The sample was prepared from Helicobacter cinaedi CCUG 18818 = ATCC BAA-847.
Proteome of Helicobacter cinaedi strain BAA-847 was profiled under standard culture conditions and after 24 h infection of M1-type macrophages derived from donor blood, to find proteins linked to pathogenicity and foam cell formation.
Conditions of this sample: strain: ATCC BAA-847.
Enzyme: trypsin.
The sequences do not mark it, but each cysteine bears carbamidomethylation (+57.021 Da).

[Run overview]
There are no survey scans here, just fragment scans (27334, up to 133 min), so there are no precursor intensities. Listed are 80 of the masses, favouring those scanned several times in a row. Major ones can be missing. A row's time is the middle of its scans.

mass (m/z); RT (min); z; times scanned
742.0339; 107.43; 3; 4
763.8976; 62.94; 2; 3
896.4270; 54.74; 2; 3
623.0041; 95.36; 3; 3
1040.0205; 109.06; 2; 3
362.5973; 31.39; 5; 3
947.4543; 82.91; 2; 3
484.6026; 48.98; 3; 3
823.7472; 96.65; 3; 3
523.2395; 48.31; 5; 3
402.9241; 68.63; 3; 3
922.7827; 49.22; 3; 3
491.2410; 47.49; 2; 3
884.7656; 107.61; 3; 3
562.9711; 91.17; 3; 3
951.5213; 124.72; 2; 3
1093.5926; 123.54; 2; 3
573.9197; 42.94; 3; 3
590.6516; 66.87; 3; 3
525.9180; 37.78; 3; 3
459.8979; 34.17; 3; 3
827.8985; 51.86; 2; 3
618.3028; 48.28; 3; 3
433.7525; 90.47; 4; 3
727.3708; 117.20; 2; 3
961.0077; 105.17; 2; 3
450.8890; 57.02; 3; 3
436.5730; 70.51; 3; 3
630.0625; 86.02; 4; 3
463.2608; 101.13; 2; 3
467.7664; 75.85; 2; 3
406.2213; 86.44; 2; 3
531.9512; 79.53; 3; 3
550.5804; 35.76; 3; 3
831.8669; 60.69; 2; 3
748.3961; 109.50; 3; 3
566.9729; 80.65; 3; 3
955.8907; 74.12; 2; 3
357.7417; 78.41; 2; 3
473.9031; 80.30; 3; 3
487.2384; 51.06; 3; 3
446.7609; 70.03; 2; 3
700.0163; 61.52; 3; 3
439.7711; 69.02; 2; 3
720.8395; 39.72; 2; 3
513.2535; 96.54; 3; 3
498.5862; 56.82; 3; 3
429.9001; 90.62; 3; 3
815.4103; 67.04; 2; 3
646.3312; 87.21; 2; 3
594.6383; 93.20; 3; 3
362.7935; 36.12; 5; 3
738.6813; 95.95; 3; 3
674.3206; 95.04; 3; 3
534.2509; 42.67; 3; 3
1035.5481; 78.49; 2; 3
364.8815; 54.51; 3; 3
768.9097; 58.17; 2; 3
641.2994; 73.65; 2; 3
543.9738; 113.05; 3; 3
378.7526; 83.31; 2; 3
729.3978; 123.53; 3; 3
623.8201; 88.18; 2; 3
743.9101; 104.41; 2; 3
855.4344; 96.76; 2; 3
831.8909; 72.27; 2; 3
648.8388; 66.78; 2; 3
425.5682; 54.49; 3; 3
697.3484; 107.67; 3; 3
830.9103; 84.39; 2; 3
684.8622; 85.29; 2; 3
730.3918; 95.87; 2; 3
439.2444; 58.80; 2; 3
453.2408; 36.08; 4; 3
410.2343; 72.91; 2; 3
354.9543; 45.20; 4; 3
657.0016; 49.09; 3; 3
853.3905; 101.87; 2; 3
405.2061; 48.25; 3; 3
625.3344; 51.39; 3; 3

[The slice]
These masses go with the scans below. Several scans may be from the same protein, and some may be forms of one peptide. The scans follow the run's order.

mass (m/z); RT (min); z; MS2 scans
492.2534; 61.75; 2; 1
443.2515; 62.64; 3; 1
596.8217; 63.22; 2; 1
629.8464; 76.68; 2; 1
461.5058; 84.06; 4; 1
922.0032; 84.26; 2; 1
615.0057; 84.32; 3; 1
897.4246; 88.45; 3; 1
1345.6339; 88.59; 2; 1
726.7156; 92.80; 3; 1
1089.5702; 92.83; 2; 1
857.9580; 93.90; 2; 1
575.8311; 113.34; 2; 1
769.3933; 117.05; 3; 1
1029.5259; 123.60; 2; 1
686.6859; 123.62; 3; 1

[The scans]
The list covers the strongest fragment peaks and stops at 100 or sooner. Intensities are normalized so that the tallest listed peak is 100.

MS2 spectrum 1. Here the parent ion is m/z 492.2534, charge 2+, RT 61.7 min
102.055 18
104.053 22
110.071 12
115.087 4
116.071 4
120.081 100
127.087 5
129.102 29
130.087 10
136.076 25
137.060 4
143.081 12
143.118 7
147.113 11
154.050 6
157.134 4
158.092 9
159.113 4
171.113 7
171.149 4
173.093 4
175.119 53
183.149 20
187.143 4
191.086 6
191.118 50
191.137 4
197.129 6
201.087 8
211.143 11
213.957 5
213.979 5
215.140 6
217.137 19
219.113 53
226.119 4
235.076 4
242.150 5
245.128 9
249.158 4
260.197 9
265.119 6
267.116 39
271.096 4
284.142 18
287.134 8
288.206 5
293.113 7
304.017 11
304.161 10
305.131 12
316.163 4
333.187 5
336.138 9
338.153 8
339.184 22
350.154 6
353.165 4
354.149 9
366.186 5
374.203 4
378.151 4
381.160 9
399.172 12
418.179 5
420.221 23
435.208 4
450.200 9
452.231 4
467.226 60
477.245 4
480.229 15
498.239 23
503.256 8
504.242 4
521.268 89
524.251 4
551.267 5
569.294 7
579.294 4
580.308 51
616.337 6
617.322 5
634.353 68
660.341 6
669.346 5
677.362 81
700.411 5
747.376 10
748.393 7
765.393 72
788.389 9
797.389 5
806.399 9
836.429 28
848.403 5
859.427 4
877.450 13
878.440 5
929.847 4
Peaks accounted for: immonium M = 104.053 | immonium F = 120.081 | y(1)-17 = 158.092 | y(1) = 175.119 | int(LT-28) = 187.143 | a(2) = 191.118 | int(LT-18) = 197.129 | int(LT) = 215.140 | b(2) = 219.113 | y(2)-17 = 245.128 | y(3)-17 = 316.163 | y(3) = 333.187 | b(3) = 350.154 | y(4) = 420.221 | y(5)-18 = 503.256 | y(5)-17 = 504.242 | y(5) = 521.268 | y(6)-18 = 616.337 | y(6)-17 = 617.322 | y(6) = 634.353 | y(7)-18 = 747.376 | y(7) = 765.393 | y(8) = 836.429
Peptide: FAMLTSASR (high)
Protein: Na+/Pi-cotransporter (HCBAA847_0495, A0AAI8MHT9)

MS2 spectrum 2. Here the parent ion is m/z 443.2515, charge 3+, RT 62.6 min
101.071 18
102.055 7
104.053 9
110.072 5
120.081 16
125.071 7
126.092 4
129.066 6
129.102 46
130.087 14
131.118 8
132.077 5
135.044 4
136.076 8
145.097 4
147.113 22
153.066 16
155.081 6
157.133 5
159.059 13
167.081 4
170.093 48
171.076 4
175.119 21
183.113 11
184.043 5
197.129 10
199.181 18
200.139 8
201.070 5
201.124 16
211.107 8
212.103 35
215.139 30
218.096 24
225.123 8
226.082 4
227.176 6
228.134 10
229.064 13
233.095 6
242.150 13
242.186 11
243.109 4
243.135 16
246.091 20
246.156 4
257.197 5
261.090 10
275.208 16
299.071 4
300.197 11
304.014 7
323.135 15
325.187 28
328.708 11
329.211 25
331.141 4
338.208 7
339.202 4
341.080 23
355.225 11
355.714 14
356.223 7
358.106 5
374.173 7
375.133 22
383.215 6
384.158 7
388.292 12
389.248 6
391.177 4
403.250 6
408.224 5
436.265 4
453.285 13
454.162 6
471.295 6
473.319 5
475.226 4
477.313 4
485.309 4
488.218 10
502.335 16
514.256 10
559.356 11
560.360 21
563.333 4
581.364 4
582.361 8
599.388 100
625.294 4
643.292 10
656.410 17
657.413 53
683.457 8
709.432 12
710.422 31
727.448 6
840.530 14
Peaks accounted for: immonium Q = 101.071 | immonium E = 102.055 | immonium M = 104.053 | y(1)-18 = 129.102 | y(1)-17 = 130.087 | y(1) = 147.113 | a(2) = 218.096 | b(2)-17 = 229.064 | b(2) = 246.091 | y(2)-18 = 257.197 | y(2) = 275.208 | y(5)(2+) = 300.197 | int(LQP) = 339.202 | y(6)-17(2+) = 355.714 | b(3)-17 = 358.106 | int(MEL) = 374.173 | b(3) = 375.133 | y(3) = 388.292 | int(PNLK) = 453.285 | y(8)(2+) = 477.313 | y(4)-17 = 485.309 | b(4) = 488.218 | y(4) = 502.335 | y(5)-17 = 582.361 | y(5) = 599.388 | y(6)-17 = 710.422 | y(6) = 727.448 | y(7) = 840.530
Peptide: NMELLQPNLKK (high)
Protein: Na+/Pi-cotransporter (HCBAA847_0495, A0AAI8MHT9)
Probable co-eluting peptide: LNPGITLR (2+), giving y(1) = 175.119 | b(2) = 228.134 | b(3) = 325.187 | y(3) = 389.248 | y(5) = 559.356 | y(6) = 656.410

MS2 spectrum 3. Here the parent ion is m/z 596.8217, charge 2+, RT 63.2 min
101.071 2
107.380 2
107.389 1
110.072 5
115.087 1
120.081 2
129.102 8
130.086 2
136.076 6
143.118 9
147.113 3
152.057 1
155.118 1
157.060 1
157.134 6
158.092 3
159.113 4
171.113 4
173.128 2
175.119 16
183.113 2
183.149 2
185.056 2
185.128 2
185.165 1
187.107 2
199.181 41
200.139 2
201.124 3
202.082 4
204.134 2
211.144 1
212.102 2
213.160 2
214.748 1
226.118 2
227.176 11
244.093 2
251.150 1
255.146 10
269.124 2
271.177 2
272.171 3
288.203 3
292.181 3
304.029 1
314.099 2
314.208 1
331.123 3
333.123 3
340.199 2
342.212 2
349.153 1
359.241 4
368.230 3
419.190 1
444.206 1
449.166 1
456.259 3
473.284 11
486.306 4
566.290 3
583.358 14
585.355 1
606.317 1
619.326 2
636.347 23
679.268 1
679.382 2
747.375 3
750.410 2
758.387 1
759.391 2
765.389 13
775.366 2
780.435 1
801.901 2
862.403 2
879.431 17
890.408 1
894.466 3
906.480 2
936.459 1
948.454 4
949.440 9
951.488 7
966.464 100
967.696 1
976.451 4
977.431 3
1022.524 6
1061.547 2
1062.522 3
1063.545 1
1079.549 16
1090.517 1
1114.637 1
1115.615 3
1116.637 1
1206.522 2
Peaks accounted for: immonium Y = 136.076 | int(AL-28) = 157.134 | y(1)-17 = 158.092 | int(LS-28) = 173.128 | y(1) = 175.119 | int(LS-18) = 183.113 | int(AL) = 185.128 | a(2) = 199.181 | int(LS) = 201.124 | int(SN) = 202.082 | b(2) = 227.176 | int(NE) = 244.093 | y(2)-17 = 271.177 | y(2) = 288.203 | b(3) = 314.208 | int(SNE) = 331.123 | y(3)-17 = 342.212 | int(YNA) = 349.153 | y(3) = 359.241 | int(LSNE) = 444.206 | y(4)-17 = 456.259 | y(4) = 473.284 | y(5)-17 = 619.326 | y(5) = 636.347 | y(6)-18 = 747.375 | y(6) = 765.389 | y(7)-17 = 862.403 | y(7) = 879.431 | y(8)-18 = 948.454 | y(8)-17 = 949.440 | y(8) = 966.464 | y(9)-18 = 1061.547 | y(9)-17 = 1062.522 | y(9) = 1079.549
Peptide: ILSNEYNALR (high)
Protein: Na+/Pi-cotransporter (HCBAA847_0495, A0AAI8MHT9)

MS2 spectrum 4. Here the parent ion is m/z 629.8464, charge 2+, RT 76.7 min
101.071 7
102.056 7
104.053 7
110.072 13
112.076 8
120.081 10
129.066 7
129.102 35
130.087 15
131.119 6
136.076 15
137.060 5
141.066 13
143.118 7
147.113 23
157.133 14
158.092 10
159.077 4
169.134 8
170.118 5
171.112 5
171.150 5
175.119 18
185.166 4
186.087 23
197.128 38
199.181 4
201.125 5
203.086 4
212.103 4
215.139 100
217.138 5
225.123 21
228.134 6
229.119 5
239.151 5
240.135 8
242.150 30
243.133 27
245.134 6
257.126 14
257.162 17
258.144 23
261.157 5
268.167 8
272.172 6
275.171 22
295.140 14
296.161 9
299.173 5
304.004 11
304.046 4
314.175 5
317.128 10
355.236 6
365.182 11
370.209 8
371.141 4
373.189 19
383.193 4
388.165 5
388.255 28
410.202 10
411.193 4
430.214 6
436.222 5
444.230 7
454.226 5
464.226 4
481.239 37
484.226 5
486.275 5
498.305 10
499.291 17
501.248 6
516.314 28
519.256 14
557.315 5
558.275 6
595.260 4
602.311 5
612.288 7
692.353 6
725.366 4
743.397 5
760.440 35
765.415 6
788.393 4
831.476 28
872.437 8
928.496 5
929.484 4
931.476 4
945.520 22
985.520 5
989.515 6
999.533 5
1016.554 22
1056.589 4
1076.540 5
Peaks accounted for: immonium Q = 101.071 | a(1) = 102.056 | immonium M = 104.053 | y(1)-18 = 129.102 | y(1)-17 = 130.087 | y(1) = 147.113 | int(AN-28) = 158.092 | int(AN) = 186.087 | int(AM) = 203.086 | a(2) = 215.139 | int(MI-28) = 217.138 | b(2)-18 = 225.123 | int(IQ) = 242.150 | b(2) = 243.133 | int(MI) = 245.134 | int(ANA) = 257.126 | y(2)-18 = 257.162 | y(2)-17 = 258.144 | y(2) = 275.171 | b(3)-18 = 296.161 | int(LAN) = 299.173 | b(3) = 314.175 | int(NAM) = 317.128 | int(IQI) = 355.236 | int(QIQ) = 370.209 | int(MIQ) = 373.189 | int(ANAM) = 388.165 | y(3) = 388.255 | b(4)-18 = 410.202 | int(NAMI) = 430.214 | int(AMIQ) = 444.230 | b(5)-18 = 481.239 | int(MIQI) = 486.275 | y(4)-18 = 498.305 | y(4)-17 = 499.291 | y(4) = 516.314 | b(7)-18 = 725.366 | y(6) = 760.440 | y(7) = 831.476 | y(8)-17 = 928.496 | y(8) = 945.520 | y(9)-17 = 999.533 | y(9) = 1016.554
Peptide: ELANAMIQIQK (high)
Protein: Na+/Pi-cotransporter (HCBAA847_0495, A0AAI8MHT9)

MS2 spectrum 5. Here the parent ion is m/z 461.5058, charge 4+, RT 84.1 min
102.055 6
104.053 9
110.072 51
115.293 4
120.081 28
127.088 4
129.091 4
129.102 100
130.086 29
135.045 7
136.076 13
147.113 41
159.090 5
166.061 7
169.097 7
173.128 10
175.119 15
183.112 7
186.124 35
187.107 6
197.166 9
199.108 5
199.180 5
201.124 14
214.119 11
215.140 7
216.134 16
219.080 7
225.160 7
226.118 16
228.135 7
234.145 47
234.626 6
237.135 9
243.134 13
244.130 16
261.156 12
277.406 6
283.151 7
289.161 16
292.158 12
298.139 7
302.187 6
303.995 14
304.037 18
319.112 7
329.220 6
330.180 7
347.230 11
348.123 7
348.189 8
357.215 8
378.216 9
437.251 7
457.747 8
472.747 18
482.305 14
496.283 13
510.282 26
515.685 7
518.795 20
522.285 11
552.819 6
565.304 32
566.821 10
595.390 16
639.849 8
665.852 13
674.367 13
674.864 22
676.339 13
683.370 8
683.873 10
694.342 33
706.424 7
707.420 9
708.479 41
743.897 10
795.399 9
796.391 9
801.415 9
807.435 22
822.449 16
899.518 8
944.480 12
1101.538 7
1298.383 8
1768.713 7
Peaks accounted for: immonium E = 102.055 | immonium M = 104.053 | immonium H = 110.072 | y(1)-18 = 129.102 | y(1)-17 = 130.086 | y(1) = 147.113 | int(SI-28) = 173.128 | int(SI-18) = 183.112 | int(SI) = 201.124 | int(IE-28) = 215.140 | y(2)-18 = 216.134 | int(SM) = 219.080 | b(2)-17 = 225.160 | y(2) = 234.145 | int(VH) = 237.135 | int(IE) = 243.134 | int(DK) = 244.130 | y(5)(2+) = 283.151 | b(5)-17(2+) = 292.158 | a(3) = 329.220 | y(3) = 347.230 | int(ESM) = 348.123 | b(3) = 357.215 | int(SIVH) = 437.251 | y(8)(2+) = 472.747 | b(9)-17(2+) = 510.282 | b(9)(2+) = 518.795 | y(9)(2+) = 522.285 | y(5) = 565.304 | b(10)-17(2+) = 566.821 | b(11)(2+) = 639.849 | b(12)-18(2+) = 674.367 | b(12)-17(2+) = 674.864 | y(6)-18 = 676.339 | b(12)(2+) = 683.370 | b(12)(2+) isotope = 683.873 | y(6) = 694.342 | y(13)(2+) = 743.897 | y(14)(2+) = 801.415 | y(7) = 807.435 | b(8) = 899.518 | y(8) = 944.480
Peptide: KIDKDSIVHIESMLSK (high)
Protein: Na+/Pi-cotransporter (HCBAA847_0495, A0AAI8MHT9)

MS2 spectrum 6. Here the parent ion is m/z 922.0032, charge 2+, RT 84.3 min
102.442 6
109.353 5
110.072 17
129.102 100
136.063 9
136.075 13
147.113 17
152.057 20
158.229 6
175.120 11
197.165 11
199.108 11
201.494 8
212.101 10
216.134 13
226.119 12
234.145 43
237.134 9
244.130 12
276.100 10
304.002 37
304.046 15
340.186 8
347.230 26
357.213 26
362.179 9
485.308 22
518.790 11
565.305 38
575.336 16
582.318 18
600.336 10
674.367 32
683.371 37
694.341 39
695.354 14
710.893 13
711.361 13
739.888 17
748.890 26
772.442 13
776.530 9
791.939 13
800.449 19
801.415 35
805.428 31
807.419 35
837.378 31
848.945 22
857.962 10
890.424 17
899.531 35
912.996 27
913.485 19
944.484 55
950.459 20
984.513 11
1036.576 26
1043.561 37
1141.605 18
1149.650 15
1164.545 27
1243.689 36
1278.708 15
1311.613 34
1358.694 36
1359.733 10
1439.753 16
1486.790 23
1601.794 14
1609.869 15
The same neutral mass as scan 5, at another charge and at about the same time. The peaks in common include scan 5's y(1), y(2), y(3), y(5), y(6), y(7), y(8) and y(14)(2+).
Peaks accounted for: immonium H = 110.072 | y(1)-18 = 129.102 | y(1) = 147.113 | y(2)-18 = 216.134 | y(2) = 234.145 | int(VH) = 237.134 | int(DK) = 244.130 | b(3)-17 = 340.186 | y(3) = 347.230 | b(3) = 357.213 | b(4) = 485.308 | b(9)(2+) = 518.790 | y(5) = 565.305 | b(10)(2+) = 575.336 | b(5)-18 = 582.318 | b(5) = 600.336 | b(12)-18(2+) = 674.367 | b(12)(2+) = 683.371 | y(6) = 694.341 | b(13)-18(2+) = 739.888 | b(13)(2+) = 748.890 | b(7) = 800.449 | y(14)(2+) = 801.415 | b(14)(2+) = 805.428 | y(7) = 807.419 | b(15)(2+) = 848.945 | y(15)(2+) = 857.962 | b(8) = 899.531 | parent-18(2+) = 912.996 | parent-17(2+) = 913.485 | y(8) = 944.484 | b(9) = 1036.576 | y(9) = 1043.561 | b(10) = 1149.650 | y(11) = 1243.689 | b(11) = 1278.708 | y(12) = 1358.694 | y(13) = 1486.790 | y(14) = 1601.794 | b(14) = 1609.869
Peptide: KIDKDSIVHIESMLSK (high)
Protein: Na+/Pi-cotransporter (HCBAA847_0495, A0AAI8MHT9)

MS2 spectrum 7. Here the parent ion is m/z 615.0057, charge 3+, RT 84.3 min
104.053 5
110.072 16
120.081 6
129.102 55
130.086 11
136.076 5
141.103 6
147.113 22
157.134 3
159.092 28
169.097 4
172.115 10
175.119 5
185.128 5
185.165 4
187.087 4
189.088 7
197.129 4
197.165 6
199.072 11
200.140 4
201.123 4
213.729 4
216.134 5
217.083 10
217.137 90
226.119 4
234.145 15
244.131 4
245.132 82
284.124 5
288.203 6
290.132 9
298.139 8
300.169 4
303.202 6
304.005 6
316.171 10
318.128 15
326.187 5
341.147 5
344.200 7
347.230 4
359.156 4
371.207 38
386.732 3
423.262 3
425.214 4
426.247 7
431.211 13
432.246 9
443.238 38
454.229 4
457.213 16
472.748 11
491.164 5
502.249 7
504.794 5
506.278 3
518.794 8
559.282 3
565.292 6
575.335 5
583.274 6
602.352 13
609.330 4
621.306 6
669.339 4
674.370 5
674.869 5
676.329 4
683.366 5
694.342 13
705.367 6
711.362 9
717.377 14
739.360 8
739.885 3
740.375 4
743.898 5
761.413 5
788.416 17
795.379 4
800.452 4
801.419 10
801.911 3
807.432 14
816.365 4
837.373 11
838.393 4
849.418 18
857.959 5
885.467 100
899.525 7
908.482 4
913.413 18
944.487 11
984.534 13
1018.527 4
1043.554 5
Same neutral mass as scan 5, at another charge and at about the same time. Recurring here: scan 5's y(3), y(5), y(6), y(7), y(8), y(8)(2+), y(13)(2+) and y(14)(2+).
Peaks accounted for: immonium M = 104.053 | immonium H = 110.072 | y(1)-18 = 129.102 | y(1)-17 = 130.086 | y(1) = 147.113 | y(2)-18 = 216.134 | y(2) = 234.145 | y(3) = 347.230 | y(8)(2+) = 472.748 | b(9)(2+) = 518.794 | y(5) = 565.292 | b(10)(2+) = 575.335 | parent-17(3+) = 609.330 | b(12)-18(2+) = 674.370 | b(12)-17(2+) = 674.869 | y(6)-18 = 676.329 | b(12)(2+) = 683.366 | y(6) = 694.342 | b(13)-18(2+) = 739.885 | b(13)-17(2+) = 740.375 | y(13)(2+) = 743.898 | b(7) = 800.452 | y(14)(2+) = 801.419 | y(7) = 807.432 | y(15)(2+) = 857.959 | b(8) = 899.525 | y(8) = 944.487 | y(9) = 1043.554
Peptide: KIDKDSIVHIESMLSK (high)
Protein: Na+/Pi-cotransporter (HCBAA847_0495, A0AAI8MHT9)
Probable co-eluting peptide: MLVPADGIEGVK (2+), giving b(2) = 245.132 | y(3) = 303.202 | b(3) = 344.200 | y(4) = 432.246 | y(6) = 602.352 | y(7) = 717.377 | y(8) = 788.416 | y(9) = 885.467 | y(10) = 984.534

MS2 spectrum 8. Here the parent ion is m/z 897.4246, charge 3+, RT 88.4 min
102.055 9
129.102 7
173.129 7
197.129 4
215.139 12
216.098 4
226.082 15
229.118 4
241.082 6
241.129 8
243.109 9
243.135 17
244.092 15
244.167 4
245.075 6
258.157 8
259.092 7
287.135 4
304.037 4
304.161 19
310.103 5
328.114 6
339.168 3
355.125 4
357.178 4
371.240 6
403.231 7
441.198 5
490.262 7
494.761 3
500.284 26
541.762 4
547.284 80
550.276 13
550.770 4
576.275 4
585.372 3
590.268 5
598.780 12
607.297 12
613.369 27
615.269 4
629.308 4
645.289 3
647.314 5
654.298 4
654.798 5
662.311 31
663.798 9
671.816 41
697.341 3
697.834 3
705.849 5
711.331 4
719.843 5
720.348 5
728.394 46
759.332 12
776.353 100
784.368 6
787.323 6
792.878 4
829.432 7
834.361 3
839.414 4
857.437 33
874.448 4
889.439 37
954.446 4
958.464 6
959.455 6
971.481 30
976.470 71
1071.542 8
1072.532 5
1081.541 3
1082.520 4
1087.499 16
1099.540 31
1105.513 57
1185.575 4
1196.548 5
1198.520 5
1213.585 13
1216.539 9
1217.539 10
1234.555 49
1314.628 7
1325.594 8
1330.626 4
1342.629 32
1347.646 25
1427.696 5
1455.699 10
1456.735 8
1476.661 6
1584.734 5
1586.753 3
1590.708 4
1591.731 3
Peaks accounted for: immonium E = 102.055 | int(LE-28) = 215.139 | int(EN-28) = 216.098 | int(EN-18) = 226.082 | int(LD) = 229.118 | int(EE-18) = 241.082 | b(2)-17 = 241.129 | int(NQ) = 243.109 | int(LE) = 243.135 | int(EN) = 244.092 | int(DE) = 245.075 | b(2) = 258.157 | int(EE) = 259.092 | y(2)-17 = 287.135 | y(2) = 304.161 | int(NEL-18) = 339.168 | int(NEL) = 357.178 | b(3) = 371.240 | y(3) = 403.231 | y(4) = 490.262 | b(4) = 500.284 | b(9)-17(2+) = 541.762 | y(5) = 547.284 | b(9)(2+) = 550.276 | a(5) = 585.372 | b(10)-17(2+) = 598.780 | b(10)(2+) = 607.297 | b(5) = 613.369 | y(6)-17 = 645.289 | y(6) = 662.311 | b(11)(2+) = 671.816 | b(12)-17(2+) = 719.843 | b(12)-17(2+) isotope = 720.348 | b(6) = 728.394 | y(7)-17 = 759.332 | y(7) = 776.353 | b(13)-17(2+) = 784.368 | b(13)(2+) = 792.878 | b(7) = 857.437 | y(8) = 889.439 | b(8)-17 = 954.446 | y(9)-18 = 958.464 | b(8) = 971.481 | y(9) = 976.470 | a(9) = 1071.542 | b(9)-17 = 1082.520 | y(10)-18 = 1087.499 | b(9) = 1099.540 | y(10) = 1105.513 | b(10)-17 = 1196.548 | b(10) = 1213.585 | y(11)-17 = 1217.539 | y(11) = 1234.555 | a(11) = 1314.628 | b(11)-17 = 1325.594 | y(12)-17 = 1330.626 | b(11) = 1342.629 | y(12) = 1347.646 | b(12) = 1455.699
Peptide: TRLELDENQNELEESINDGSVRE at M+1 (high)
Protein: Na+/Pi-cotransporter (HCBAA847_0495, A0AAI8MHT9)

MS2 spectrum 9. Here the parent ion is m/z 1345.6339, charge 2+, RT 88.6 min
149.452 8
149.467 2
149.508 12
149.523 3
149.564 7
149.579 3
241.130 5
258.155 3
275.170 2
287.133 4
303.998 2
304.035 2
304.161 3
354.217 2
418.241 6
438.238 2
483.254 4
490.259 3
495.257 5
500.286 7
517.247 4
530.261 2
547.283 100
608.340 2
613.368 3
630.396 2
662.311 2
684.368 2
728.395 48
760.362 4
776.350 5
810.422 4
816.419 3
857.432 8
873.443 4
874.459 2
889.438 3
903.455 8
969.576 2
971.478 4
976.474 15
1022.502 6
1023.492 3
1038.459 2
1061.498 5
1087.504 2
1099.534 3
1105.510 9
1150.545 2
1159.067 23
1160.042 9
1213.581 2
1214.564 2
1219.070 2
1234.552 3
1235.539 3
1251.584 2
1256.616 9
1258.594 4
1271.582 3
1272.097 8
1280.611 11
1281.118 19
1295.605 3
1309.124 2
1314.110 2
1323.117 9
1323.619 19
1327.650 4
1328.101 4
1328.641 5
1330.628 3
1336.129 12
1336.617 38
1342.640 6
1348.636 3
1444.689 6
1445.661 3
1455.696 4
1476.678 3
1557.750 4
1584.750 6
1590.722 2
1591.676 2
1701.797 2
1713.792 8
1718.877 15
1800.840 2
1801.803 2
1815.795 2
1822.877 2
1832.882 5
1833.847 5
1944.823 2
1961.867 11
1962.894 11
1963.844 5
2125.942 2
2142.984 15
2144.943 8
Peaks accounted for: b(2)-17 = 241.130 | b(2) = 258.155 | y(2)-17 = 287.133 | y(2) = 304.161 | b(3)-17 = 354.217 | b(4)-17 = 483.254 | y(4) = 490.259 | b(4) = 500.286 | y(5)-17 = 530.261 | y(5) = 547.283 | b(5) = 613.368 | y(6) = 662.311 | b(6) = 728.395 | y(7) = 776.350 | b(7) = 857.432 | y(8) = 889.438 | b(8) = 971.478 | y(9) = 976.474 | y(10)-18 = 1087.504 | b(9) = 1099.534 | y(10) = 1105.510 | b(10) = 1213.581 | y(11) = 1234.552 | y(12)-17 = 1330.628 | parent-18(2+) = 1336.129 | parent-17(2+) = 1336.617 | b(12) = 1455.696 | y(13) = 1476.678 | b(13) = 1584.750 | y(14) = 1590.722 | b(14) = 1713.792 | b(15) = 1800.840 | y(16)-17 = 1815.795 | y(17)-17 = 1944.823 | y(17) = 1961.867 | b(18)-17 = 2125.942 | b(18) = 2142.984
Peptide: TRLELDENQNELEESINDGSVRE at M+1 (high)
Protein: Na+/Pi-cotransporter (HCBAA847_0495, A0AAI8MHT9)

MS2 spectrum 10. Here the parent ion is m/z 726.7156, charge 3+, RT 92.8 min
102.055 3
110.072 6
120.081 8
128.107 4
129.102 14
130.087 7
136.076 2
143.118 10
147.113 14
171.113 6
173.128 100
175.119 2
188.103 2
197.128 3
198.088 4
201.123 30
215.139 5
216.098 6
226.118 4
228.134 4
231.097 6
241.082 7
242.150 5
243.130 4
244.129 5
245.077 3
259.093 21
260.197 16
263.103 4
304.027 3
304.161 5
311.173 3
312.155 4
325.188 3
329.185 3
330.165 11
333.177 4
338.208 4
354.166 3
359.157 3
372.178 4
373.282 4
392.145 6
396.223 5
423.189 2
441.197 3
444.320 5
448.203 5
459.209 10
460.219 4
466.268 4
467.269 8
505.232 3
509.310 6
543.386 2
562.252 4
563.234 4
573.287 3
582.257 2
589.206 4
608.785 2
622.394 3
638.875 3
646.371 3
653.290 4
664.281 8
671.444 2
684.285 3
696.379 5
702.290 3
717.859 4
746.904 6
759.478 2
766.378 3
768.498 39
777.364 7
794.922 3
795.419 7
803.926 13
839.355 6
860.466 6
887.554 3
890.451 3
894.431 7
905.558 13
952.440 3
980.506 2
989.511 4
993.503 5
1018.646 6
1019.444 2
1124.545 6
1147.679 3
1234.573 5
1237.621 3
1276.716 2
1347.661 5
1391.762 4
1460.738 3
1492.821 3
Peaks accounted for: immonium E = 102.055 | immonium H = 110.072 | y(1)-18 = 129.102 | y(1)-17 = 130.087 | int(VA-28) = 143.118 | y(1) = 147.113 | int(VA) = 171.113 | a(2) = 173.128 | int(NT-28) = 188.103 | int(NT-18) = 198.088 | b(2) = 201.123 | int(NT) = 216.098 | int(PQ) = 226.118 | int(IN) = 228.134 | int(EE-28) = 231.097 | int(EE-18) = 241.082 | int(DE) = 245.077 | int(EE) = 259.093 | y(2) = 260.197 | int(INT-18) = 311.173 | b(3)-18 = 312.155 | int(PQV) = 325.188 | int(INT) = 329.185 | b(3) = 330.165 | int(IEE-18) = 354.166 | int(IEE) = 372.178 | y(3) = 373.282 | int(PQVA) = 396.223 | b(4)-18 = 441.197 | y(4) = 444.320 | b(4) = 459.209 | int(PQVAI) = 509.310 | y(5) = 543.386 | int(PQVAII) = 622.394 | y(6) = 671.444 | y(12)(2+) = 696.379 | y(13)(2+) = 746.904 | y(7) = 768.498 | y(14)-18(2+) = 794.922 | y(14)-17(2+) = 795.419 | y(14)(2+) = 803.926 | y(15)(2+) = 860.466 | b(16)-18(2+) = 894.431 | y(8) = 905.558 | y(17)-18(2+) = 980.506 | y(17)(2+) = 989.511 | y(9) = 1018.646 | y(10) = 1147.679 | y(11) = 1276.716 | y(12) = 1391.762
Peptide: SIEEINTDEELHPQVAIIK (high)
Protein: Na+/Pi-cotransporter (HCBAA847_0495, A0AAI8MHT9)

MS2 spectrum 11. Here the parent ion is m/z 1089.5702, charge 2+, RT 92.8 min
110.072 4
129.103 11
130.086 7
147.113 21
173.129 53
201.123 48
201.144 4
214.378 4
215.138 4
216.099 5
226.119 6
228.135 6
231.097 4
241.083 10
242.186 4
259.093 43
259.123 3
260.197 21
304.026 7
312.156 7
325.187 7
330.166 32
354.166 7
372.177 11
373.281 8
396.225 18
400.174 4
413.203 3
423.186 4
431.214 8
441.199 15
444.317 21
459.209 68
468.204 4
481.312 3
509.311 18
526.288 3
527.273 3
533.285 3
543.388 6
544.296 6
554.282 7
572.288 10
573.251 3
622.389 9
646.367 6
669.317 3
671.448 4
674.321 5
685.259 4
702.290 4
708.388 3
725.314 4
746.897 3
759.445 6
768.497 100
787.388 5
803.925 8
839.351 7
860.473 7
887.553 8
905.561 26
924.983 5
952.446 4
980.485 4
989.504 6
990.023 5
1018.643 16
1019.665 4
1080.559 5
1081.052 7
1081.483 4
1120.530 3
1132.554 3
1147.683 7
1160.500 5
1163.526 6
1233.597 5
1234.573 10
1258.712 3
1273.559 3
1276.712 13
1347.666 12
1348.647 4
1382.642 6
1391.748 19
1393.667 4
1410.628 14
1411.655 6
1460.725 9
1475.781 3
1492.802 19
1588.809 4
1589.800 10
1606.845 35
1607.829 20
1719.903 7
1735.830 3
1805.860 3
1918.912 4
The same neutral mass as scan 10, at another charge and at about the same time. Recurring here: that scan's y(9), y(10), y(11), y(12), y(13)(2+), y(14)(2+), y(15)(2+) and y(17)(2+).
Peaks accounted for: immonium H = 110.072 | y(1)-18 = 129.103 | y(1)-17 = 130.086 | y(1) = 147.113 | a(2) = 173.129 | b(2) = 201.123 | int(NT) = 216.099 | int(PQ) = 226.119 | int(IN) = 228.135 | int(EE-28) = 231.097 | int(EE-18) = 241.083 | y(2)-18 = 242.186 | int(EE) = 259.093 | y(2) = 260.197 | b(3)-18 = 312.156 | int(PQV) = 325.187 | b(3) = 330.166 | int(IEE-18) = 354.166 | int(IEE) = 372.177 | y(3) = 373.281 | int(PQVA) = 396.225 | a(4) = 431.214 | b(4)-18 = 441.199 | y(4) = 444.317 | b(4) = 459.209 | int(PQVAI) = 509.311 | y(5) = 543.388 | a(5) = 544.296 | b(5)-18 = 554.282 | b(5) = 572.288 | int(PQVAII) = 622.389 | b(6)-17 = 669.317 | y(6) = 671.448 | y(13)(2+) = 746.897 | y(7) = 768.497 | b(7) = 787.388 | y(14)(2+) = 803.925 | y(15)(2+) = 860.473 | y(8) = 905.561 | y(16)(2+) = 924.983 | y(17)(2+) = 989.504 | y(9) = 1018.643 | parent-18(2+) = 1080.559 | parent-17(2+) = 1081.052 | y(10) = 1147.683 | b(10) = 1160.500 | y(11)-18 = 1258.712 | b(11) = 1273.559 | y(11) = 1276.712 | a(12) = 1382.642 | y(12) = 1391.748 | b(12) = 1410.628 | y(13)-17 = 1475.781 | y(13) = 1492.802 | y(14)-18 = 1588.809 | y(14)-17 = 1589.800 | y(14) = 1606.845 | y(15) = 1719.903 | b(16) = 1805.860 | b(17) = 1918.912
Peptide: SIEEINTDEELHPQVAIIK (high)
Protein: Na+/Pi-cotransporter (HCBAA847_0495, A0AAI8MHT9)

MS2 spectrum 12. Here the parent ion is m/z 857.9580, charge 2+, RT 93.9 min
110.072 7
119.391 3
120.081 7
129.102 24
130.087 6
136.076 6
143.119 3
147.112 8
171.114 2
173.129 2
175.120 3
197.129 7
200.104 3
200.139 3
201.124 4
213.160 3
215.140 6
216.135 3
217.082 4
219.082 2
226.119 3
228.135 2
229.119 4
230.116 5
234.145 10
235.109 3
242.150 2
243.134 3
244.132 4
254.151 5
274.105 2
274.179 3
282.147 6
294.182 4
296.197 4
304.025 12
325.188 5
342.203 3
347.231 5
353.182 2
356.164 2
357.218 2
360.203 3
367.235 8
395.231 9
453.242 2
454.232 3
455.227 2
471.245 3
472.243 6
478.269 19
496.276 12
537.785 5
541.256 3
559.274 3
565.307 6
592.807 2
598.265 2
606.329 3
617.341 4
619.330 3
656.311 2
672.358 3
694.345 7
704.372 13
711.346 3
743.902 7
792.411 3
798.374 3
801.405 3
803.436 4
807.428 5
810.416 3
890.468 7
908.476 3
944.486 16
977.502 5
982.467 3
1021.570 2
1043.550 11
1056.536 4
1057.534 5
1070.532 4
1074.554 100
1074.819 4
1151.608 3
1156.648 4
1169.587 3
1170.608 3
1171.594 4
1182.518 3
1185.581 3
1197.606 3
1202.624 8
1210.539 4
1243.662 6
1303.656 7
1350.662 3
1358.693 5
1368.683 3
Relative to scan 6, this peptide measures about 128.09 Da lighter. Shared peaks include that scan's y(5), y(6), y(7), y(8), y(9), y(11), y(12) and y(14)(2+). Moved by the same mass: scan 6's b(3) to 229.119 (b(2) here), b(4) to 357.218 (b(3) here), b(5) to 472.243 (b(4) here), b(7) to 672.358 (b(6) here), b(9) to 908.476 (b(8) here).
Peaks accounted for: immonium H = 110.072 | y(1)-18 = 129.102 | y(1)-17 = 130.087 | y(1) = 147.112 | a(2) = 201.124 | y(2)-18 = 216.135 | b(2) = 229.119 | y(2) = 234.145 | y(3) = 347.231 | b(3) = 357.218 | b(4)-18 = 454.232 | b(4) = 472.243 | y(4) = 478.269 | b(5)-18 = 541.256 | b(5) = 559.274 | y(5) = 565.307 | b(11)(2+) = 619.330 | b(6) = 672.358 | y(6) = 694.345 | y(13)(2+) = 743.902 | y(14)-18(2+) = 792.411 | y(14)(2+) = 801.405 | y(7) = 807.428 | b(8)-18 = 890.468 | b(8) = 908.476 | y(8) = 944.486 | b(9) = 1021.570 | y(9) = 1043.550 | y(10) = 1156.648 | y(11) = 1243.662 | b(12)-18 = 1350.662 | y(12) = 1358.693 | b(12) = 1368.683
Peptide: IDKDSIVHIESMLSK (high)
Protein: Na+/Pi-cotransporter (HCBAA847_0495, A0AAI8MHT9)

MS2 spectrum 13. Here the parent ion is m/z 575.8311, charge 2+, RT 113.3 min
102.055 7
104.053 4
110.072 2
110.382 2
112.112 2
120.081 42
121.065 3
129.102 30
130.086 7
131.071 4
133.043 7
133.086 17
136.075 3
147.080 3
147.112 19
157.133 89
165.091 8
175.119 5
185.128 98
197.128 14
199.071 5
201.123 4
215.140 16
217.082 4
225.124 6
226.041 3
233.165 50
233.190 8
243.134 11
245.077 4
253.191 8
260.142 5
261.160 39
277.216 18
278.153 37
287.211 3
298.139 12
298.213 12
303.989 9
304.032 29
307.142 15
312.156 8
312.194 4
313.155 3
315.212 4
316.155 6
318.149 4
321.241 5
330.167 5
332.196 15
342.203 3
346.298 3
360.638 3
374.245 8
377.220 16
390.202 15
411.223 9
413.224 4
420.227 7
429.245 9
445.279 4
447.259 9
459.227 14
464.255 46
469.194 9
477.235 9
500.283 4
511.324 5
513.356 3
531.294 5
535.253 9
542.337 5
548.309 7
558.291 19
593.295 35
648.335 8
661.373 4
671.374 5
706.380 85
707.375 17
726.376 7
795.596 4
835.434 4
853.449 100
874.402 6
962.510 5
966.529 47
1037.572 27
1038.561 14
Peaks accounted for: immonium E = 102.055 | immonium M = 104.053 | immonium F = 120.081 | y(1)-18 = 129.102 | y(1)-17 = 130.086 | y(1) = 147.112 | a(2) = 157.133 | b(2) = 185.128 | int(ES-18) = 199.071 | int(LE-28) = 215.140 | int(ES) = 217.082 | int(LE-18) = 225.124 | int(IF-28) = 233.165 | int(LE) = 243.134 | y(2)-18 = 260.142 | int(IF) = 261.160 | y(2) = 278.153 | b(3) = 298.213 | int(LES-18) = 312.156 | int(SVM) = 318.149 | int(LES) = 330.167 | int(AIF) = 332.196 | int(IFL) = 374.245 | y(3) = 377.220 | int(FLE) = 390.202 | b(4) = 445.279 | y(4) = 464.255 | int(FLES) = 477.235 | y(5) = 593.295 | y(6) = 706.380 | y(7)-18 = 835.434 | y(7) = 853.449 | y(8) = 966.529 | y(9) = 1037.572
Peptide: IAIFLESVMK (high)
Protein: Na+/Pi-cotransporter (HCBAA847_0495, A0AAI8MHT9)

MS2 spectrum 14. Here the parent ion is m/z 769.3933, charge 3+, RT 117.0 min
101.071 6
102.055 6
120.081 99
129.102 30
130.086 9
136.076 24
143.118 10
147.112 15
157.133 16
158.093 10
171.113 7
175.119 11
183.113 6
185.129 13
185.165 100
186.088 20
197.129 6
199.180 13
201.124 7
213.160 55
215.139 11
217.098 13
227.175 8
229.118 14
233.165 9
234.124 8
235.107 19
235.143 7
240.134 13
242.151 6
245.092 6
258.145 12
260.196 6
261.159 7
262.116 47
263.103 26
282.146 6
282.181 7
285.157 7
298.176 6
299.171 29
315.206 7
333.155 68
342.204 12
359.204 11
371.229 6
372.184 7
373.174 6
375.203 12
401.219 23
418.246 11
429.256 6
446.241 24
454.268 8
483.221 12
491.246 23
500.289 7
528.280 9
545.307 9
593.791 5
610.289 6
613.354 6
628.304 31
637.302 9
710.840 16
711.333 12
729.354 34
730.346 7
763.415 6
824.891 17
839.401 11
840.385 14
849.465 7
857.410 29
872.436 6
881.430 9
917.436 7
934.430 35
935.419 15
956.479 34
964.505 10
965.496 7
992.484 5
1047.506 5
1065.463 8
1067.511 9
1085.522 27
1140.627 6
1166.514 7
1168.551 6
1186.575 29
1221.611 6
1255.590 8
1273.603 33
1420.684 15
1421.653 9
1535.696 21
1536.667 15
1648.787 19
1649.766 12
Peaks accounted for: immonium Q = 101.071 | immonium E = 102.055 | immonium F = 120.081 | y(1)-18 = 129.102 | y(1)-17 = 130.086 | y(1) = 147.112 | int(AI-28) = 157.133 | int(NA-28) = 158.093 | int(AI) = 185.129 | a(2) = 185.165 | int(NA) = 186.088 | int(IL-28) = 199.180 | int(LD-28) = 201.124 | b(2) = 213.160 | int(FS-18) = 217.098 | int(IL) = 227.175 | int(LD) = 229.118 | int(LF-28) = 233.165 | int(FN-28) = 234.124 | int(FS) = 235.107 | int(LF) = 261.159 | int(FN) = 262.116 | int(DF) = 263.103 | int(NAI) = 299.171 | int(FNA) = 333.155 | int(ILD) = 342.204 | y(3)-18 = 372.184 | y(3)-17 = 373.174 | int(LFN) = 375.203 | int(LFNA) = 446.241 | y(4) = 491.246 | b(5)-17 = 528.280 | b(5) = 545.307 | y(10)(2+) = 593.791 | y(5)-18 = 610.289 | y(5) = 628.304 | y(11)(2+) = 637.302 | y(12)(2+) = 710.840 | y(6)-18 = 711.333 | y(6) = 729.354 | y(14)(2+) = 824.891 | y(7)-18 = 839.401 | y(7)-17 = 840.385 | y(7) = 857.410 | y(15)-18(2+) = 872.436 | y(15)(2+) = 881.430 | y(8) = 956.479 | y(18)(2+) = 1047.506 | y(9)-18 = 1067.511 | y(9) = 1085.522 | y(10)-18 = 1168.551 | y(10) = 1186.575 | y(11)-18 = 1255.590 | y(11) = 1273.603 | y(12) = 1420.684 | y(13) = 1535.696 | y(14) = 1648.787
Peptide: VLFNAILDFSTEVQTHTQDK (high)
Protein: Na+/Pi-cotransporter (HCBAA847_0495, A0AAI8MHT9)

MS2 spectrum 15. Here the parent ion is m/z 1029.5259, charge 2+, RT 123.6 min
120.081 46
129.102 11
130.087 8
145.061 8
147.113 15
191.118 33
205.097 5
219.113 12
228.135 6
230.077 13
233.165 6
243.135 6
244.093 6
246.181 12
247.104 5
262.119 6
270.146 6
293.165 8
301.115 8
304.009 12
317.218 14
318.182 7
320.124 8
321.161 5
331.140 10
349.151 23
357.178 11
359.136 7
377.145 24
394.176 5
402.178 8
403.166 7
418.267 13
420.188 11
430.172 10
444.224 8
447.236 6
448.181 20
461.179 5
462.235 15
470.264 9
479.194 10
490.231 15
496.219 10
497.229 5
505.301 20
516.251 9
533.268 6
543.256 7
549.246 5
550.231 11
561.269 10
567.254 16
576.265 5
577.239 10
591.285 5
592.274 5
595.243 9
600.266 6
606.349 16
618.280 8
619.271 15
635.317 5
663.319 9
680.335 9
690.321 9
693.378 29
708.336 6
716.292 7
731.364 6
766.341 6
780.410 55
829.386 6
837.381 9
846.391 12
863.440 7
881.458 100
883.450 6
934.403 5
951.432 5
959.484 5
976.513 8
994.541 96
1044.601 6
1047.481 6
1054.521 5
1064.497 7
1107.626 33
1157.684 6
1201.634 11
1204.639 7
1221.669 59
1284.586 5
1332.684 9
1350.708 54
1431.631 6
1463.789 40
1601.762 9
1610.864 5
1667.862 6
Peaks accounted for: immonium F = 120.081 | y(1)-18 = 129.102 | y(1)-17 = 130.087 | y(1) = 147.113 | a(2) = 191.118 | int(GF) = 205.097 | b(2) = 219.113 | int(NL) = 228.135 | int(N[+0.9840]GG) = 230.077 | int(LE) = 243.135 | int(EN) = 244.093 | y(2) = 246.181 | int(GGF) = 262.119 | y(3) = 317.218 | int(GFL) = 318.182 | int(FN[+0.9840]G) = 320.124 | int(LEN) = 357.178 | int(FN[+0.9840]GG) = 377.145 | y(4) = 418.267 | a(5) = 420.188 | b(5)-18 = 430.172 | b(5) = 448.181 | int(LENL) = 470.264 | y(5) = 505.301 | b(6)-18 = 577.239 | y(6) = 606.349 | a(7) = 680.335 | b(7)-18 = 690.321 | y(7) = 693.378 | b(7) = 708.336 | y(8) = 780.410 | b(8) = 837.381 | y(9)-18 = 863.440 | y(9) = 881.458 | b(9)-17 = 934.403 | y(10) = 994.541 | b(10)-17 = 1047.481 | b(10) = 1064.497 | y(11) = 1107.626 | y(12)-17 = 1204.639 | y(12) = 1221.669 | y(13) = 1350.708 | y(14) = 1463.789 | y(15) = 1610.864
Peptide: AFN[+0.9840]GGFLENLLTSSTSTAVK (high)
Protein: Na+/Pi-cotransporter (HCBAA847_0495, A0AAI8MHT9)

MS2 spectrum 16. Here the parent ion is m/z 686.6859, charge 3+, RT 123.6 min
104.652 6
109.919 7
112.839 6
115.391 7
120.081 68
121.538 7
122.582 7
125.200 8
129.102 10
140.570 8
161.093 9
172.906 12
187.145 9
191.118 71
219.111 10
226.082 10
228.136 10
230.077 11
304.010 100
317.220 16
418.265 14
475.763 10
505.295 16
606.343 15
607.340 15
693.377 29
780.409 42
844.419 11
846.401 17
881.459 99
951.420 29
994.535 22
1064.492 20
Same neutral mass as scan 15, in a different charge state and at about the same time. The peaks in common include that scan's y(3), y(4), y(5), y(6), y(7), y(8), y(9) and y(10).
Peaks accounted for: immonium F = 120.081 | y(1)-18 = 129.102 | a(2) = 191.118 | b(2) = 219.111 | int(NL) = 228.136 | int(N[+0.9840]GG) = 230.077 | y(3) = 317.220 | y(4) = 418.265 | y(5) = 505.295 | y(6) = 606.343 | y(7) = 693.377 | y(8) = 780.409 | y(9) = 881.459 | b(9) = 951.420 | y(10) = 994.535 | b(10) = 1064.492
Peptide: AFN[+0.9840]GGFLENLLTSSTSTAVK (medium) / AFNGGFLEN[+0.9840]LLTSSTSTAVK (very low)
Protein: Na+/Pi-cotransporter (HCBAA847_0495, A0AAI8MHT9)

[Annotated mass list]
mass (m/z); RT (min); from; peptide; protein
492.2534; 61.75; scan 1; FAMLTSASR; Na+/Pi-cotransporter (A0AAI8MHT9)
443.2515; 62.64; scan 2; NMELLQPNLKK; Na+/Pi-cotransporter (A0AAI8MHT9)
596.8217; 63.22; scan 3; ILSNEYNALR; Na+/Pi-cotransporter (A0AAI8MHT9)
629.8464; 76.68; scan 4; ELANAMIQIQK; Na+/Pi-cotransporter (A0AAI8MHT9)
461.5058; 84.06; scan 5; KIDKDSIVHIESMLSK; Na+/Pi-cotransporter (A0AAI8MHT9)
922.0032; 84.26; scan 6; KIDKDSIVHIESMLSK; Na+/Pi-cotransporter (A0AAI8MHT9)
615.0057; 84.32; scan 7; KIDKDSIVHIESMLSK; Na+/Pi-cotransporter (A0AAI8MHT9)
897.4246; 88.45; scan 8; TRLELDENQNELEESINDGSVRE at M+1; Na+/Pi-cotransporter (A0AAI8MHT9)
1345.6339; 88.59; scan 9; TRLELDENQNELEESINDGSVRE at M+1; Na+/Pi-cotransporter (A0AAI8MHT9)
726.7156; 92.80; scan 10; SIEEINTDEELHPQVAIIK; Na+/Pi-cotransporter (A0AAI8MHT9)
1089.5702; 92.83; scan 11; SIEEINTDEELHPQVAIIK; Na+/Pi-cotransporter (A0AAI8MHT9)
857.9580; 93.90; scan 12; IDKDSIVHIESMLSK; Na+/Pi-cotransporter (A0AAI8MHT9)
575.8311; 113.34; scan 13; IAIFLESVMK; Na+/Pi-cotransporter (A0AAI8MHT9)
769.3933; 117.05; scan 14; VLFNAILDFSTEVQTHTQDK; Na+/Pi-cotransporter (A0AAI8MHT9)
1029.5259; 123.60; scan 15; AFN[+0.9840]GGFLENLLTSSTSTAVK; Na+/Pi-cotransporter (A0AAI8MHT9)
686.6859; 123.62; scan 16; AFN[+0.9840]GGFLENLLTSSTSTAVK (uncertain); Na+/Pi-cotransporter (A0AAI8MHT9)

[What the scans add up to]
- Scans 1, 2, 3, 4, 5, 6, 7, 8, 9, 10, 11, 12, 13, 14, 15 and 16: 11 peptides of Na+/Pi-cotransporter (HCBAA847_0495, A0AAI8MHT9). These scans cover residues 47-66, 326-335, 420-439, 445-453, 461-471, 479-488, 497-515, 525-540 and 564-597 of its 597 residues.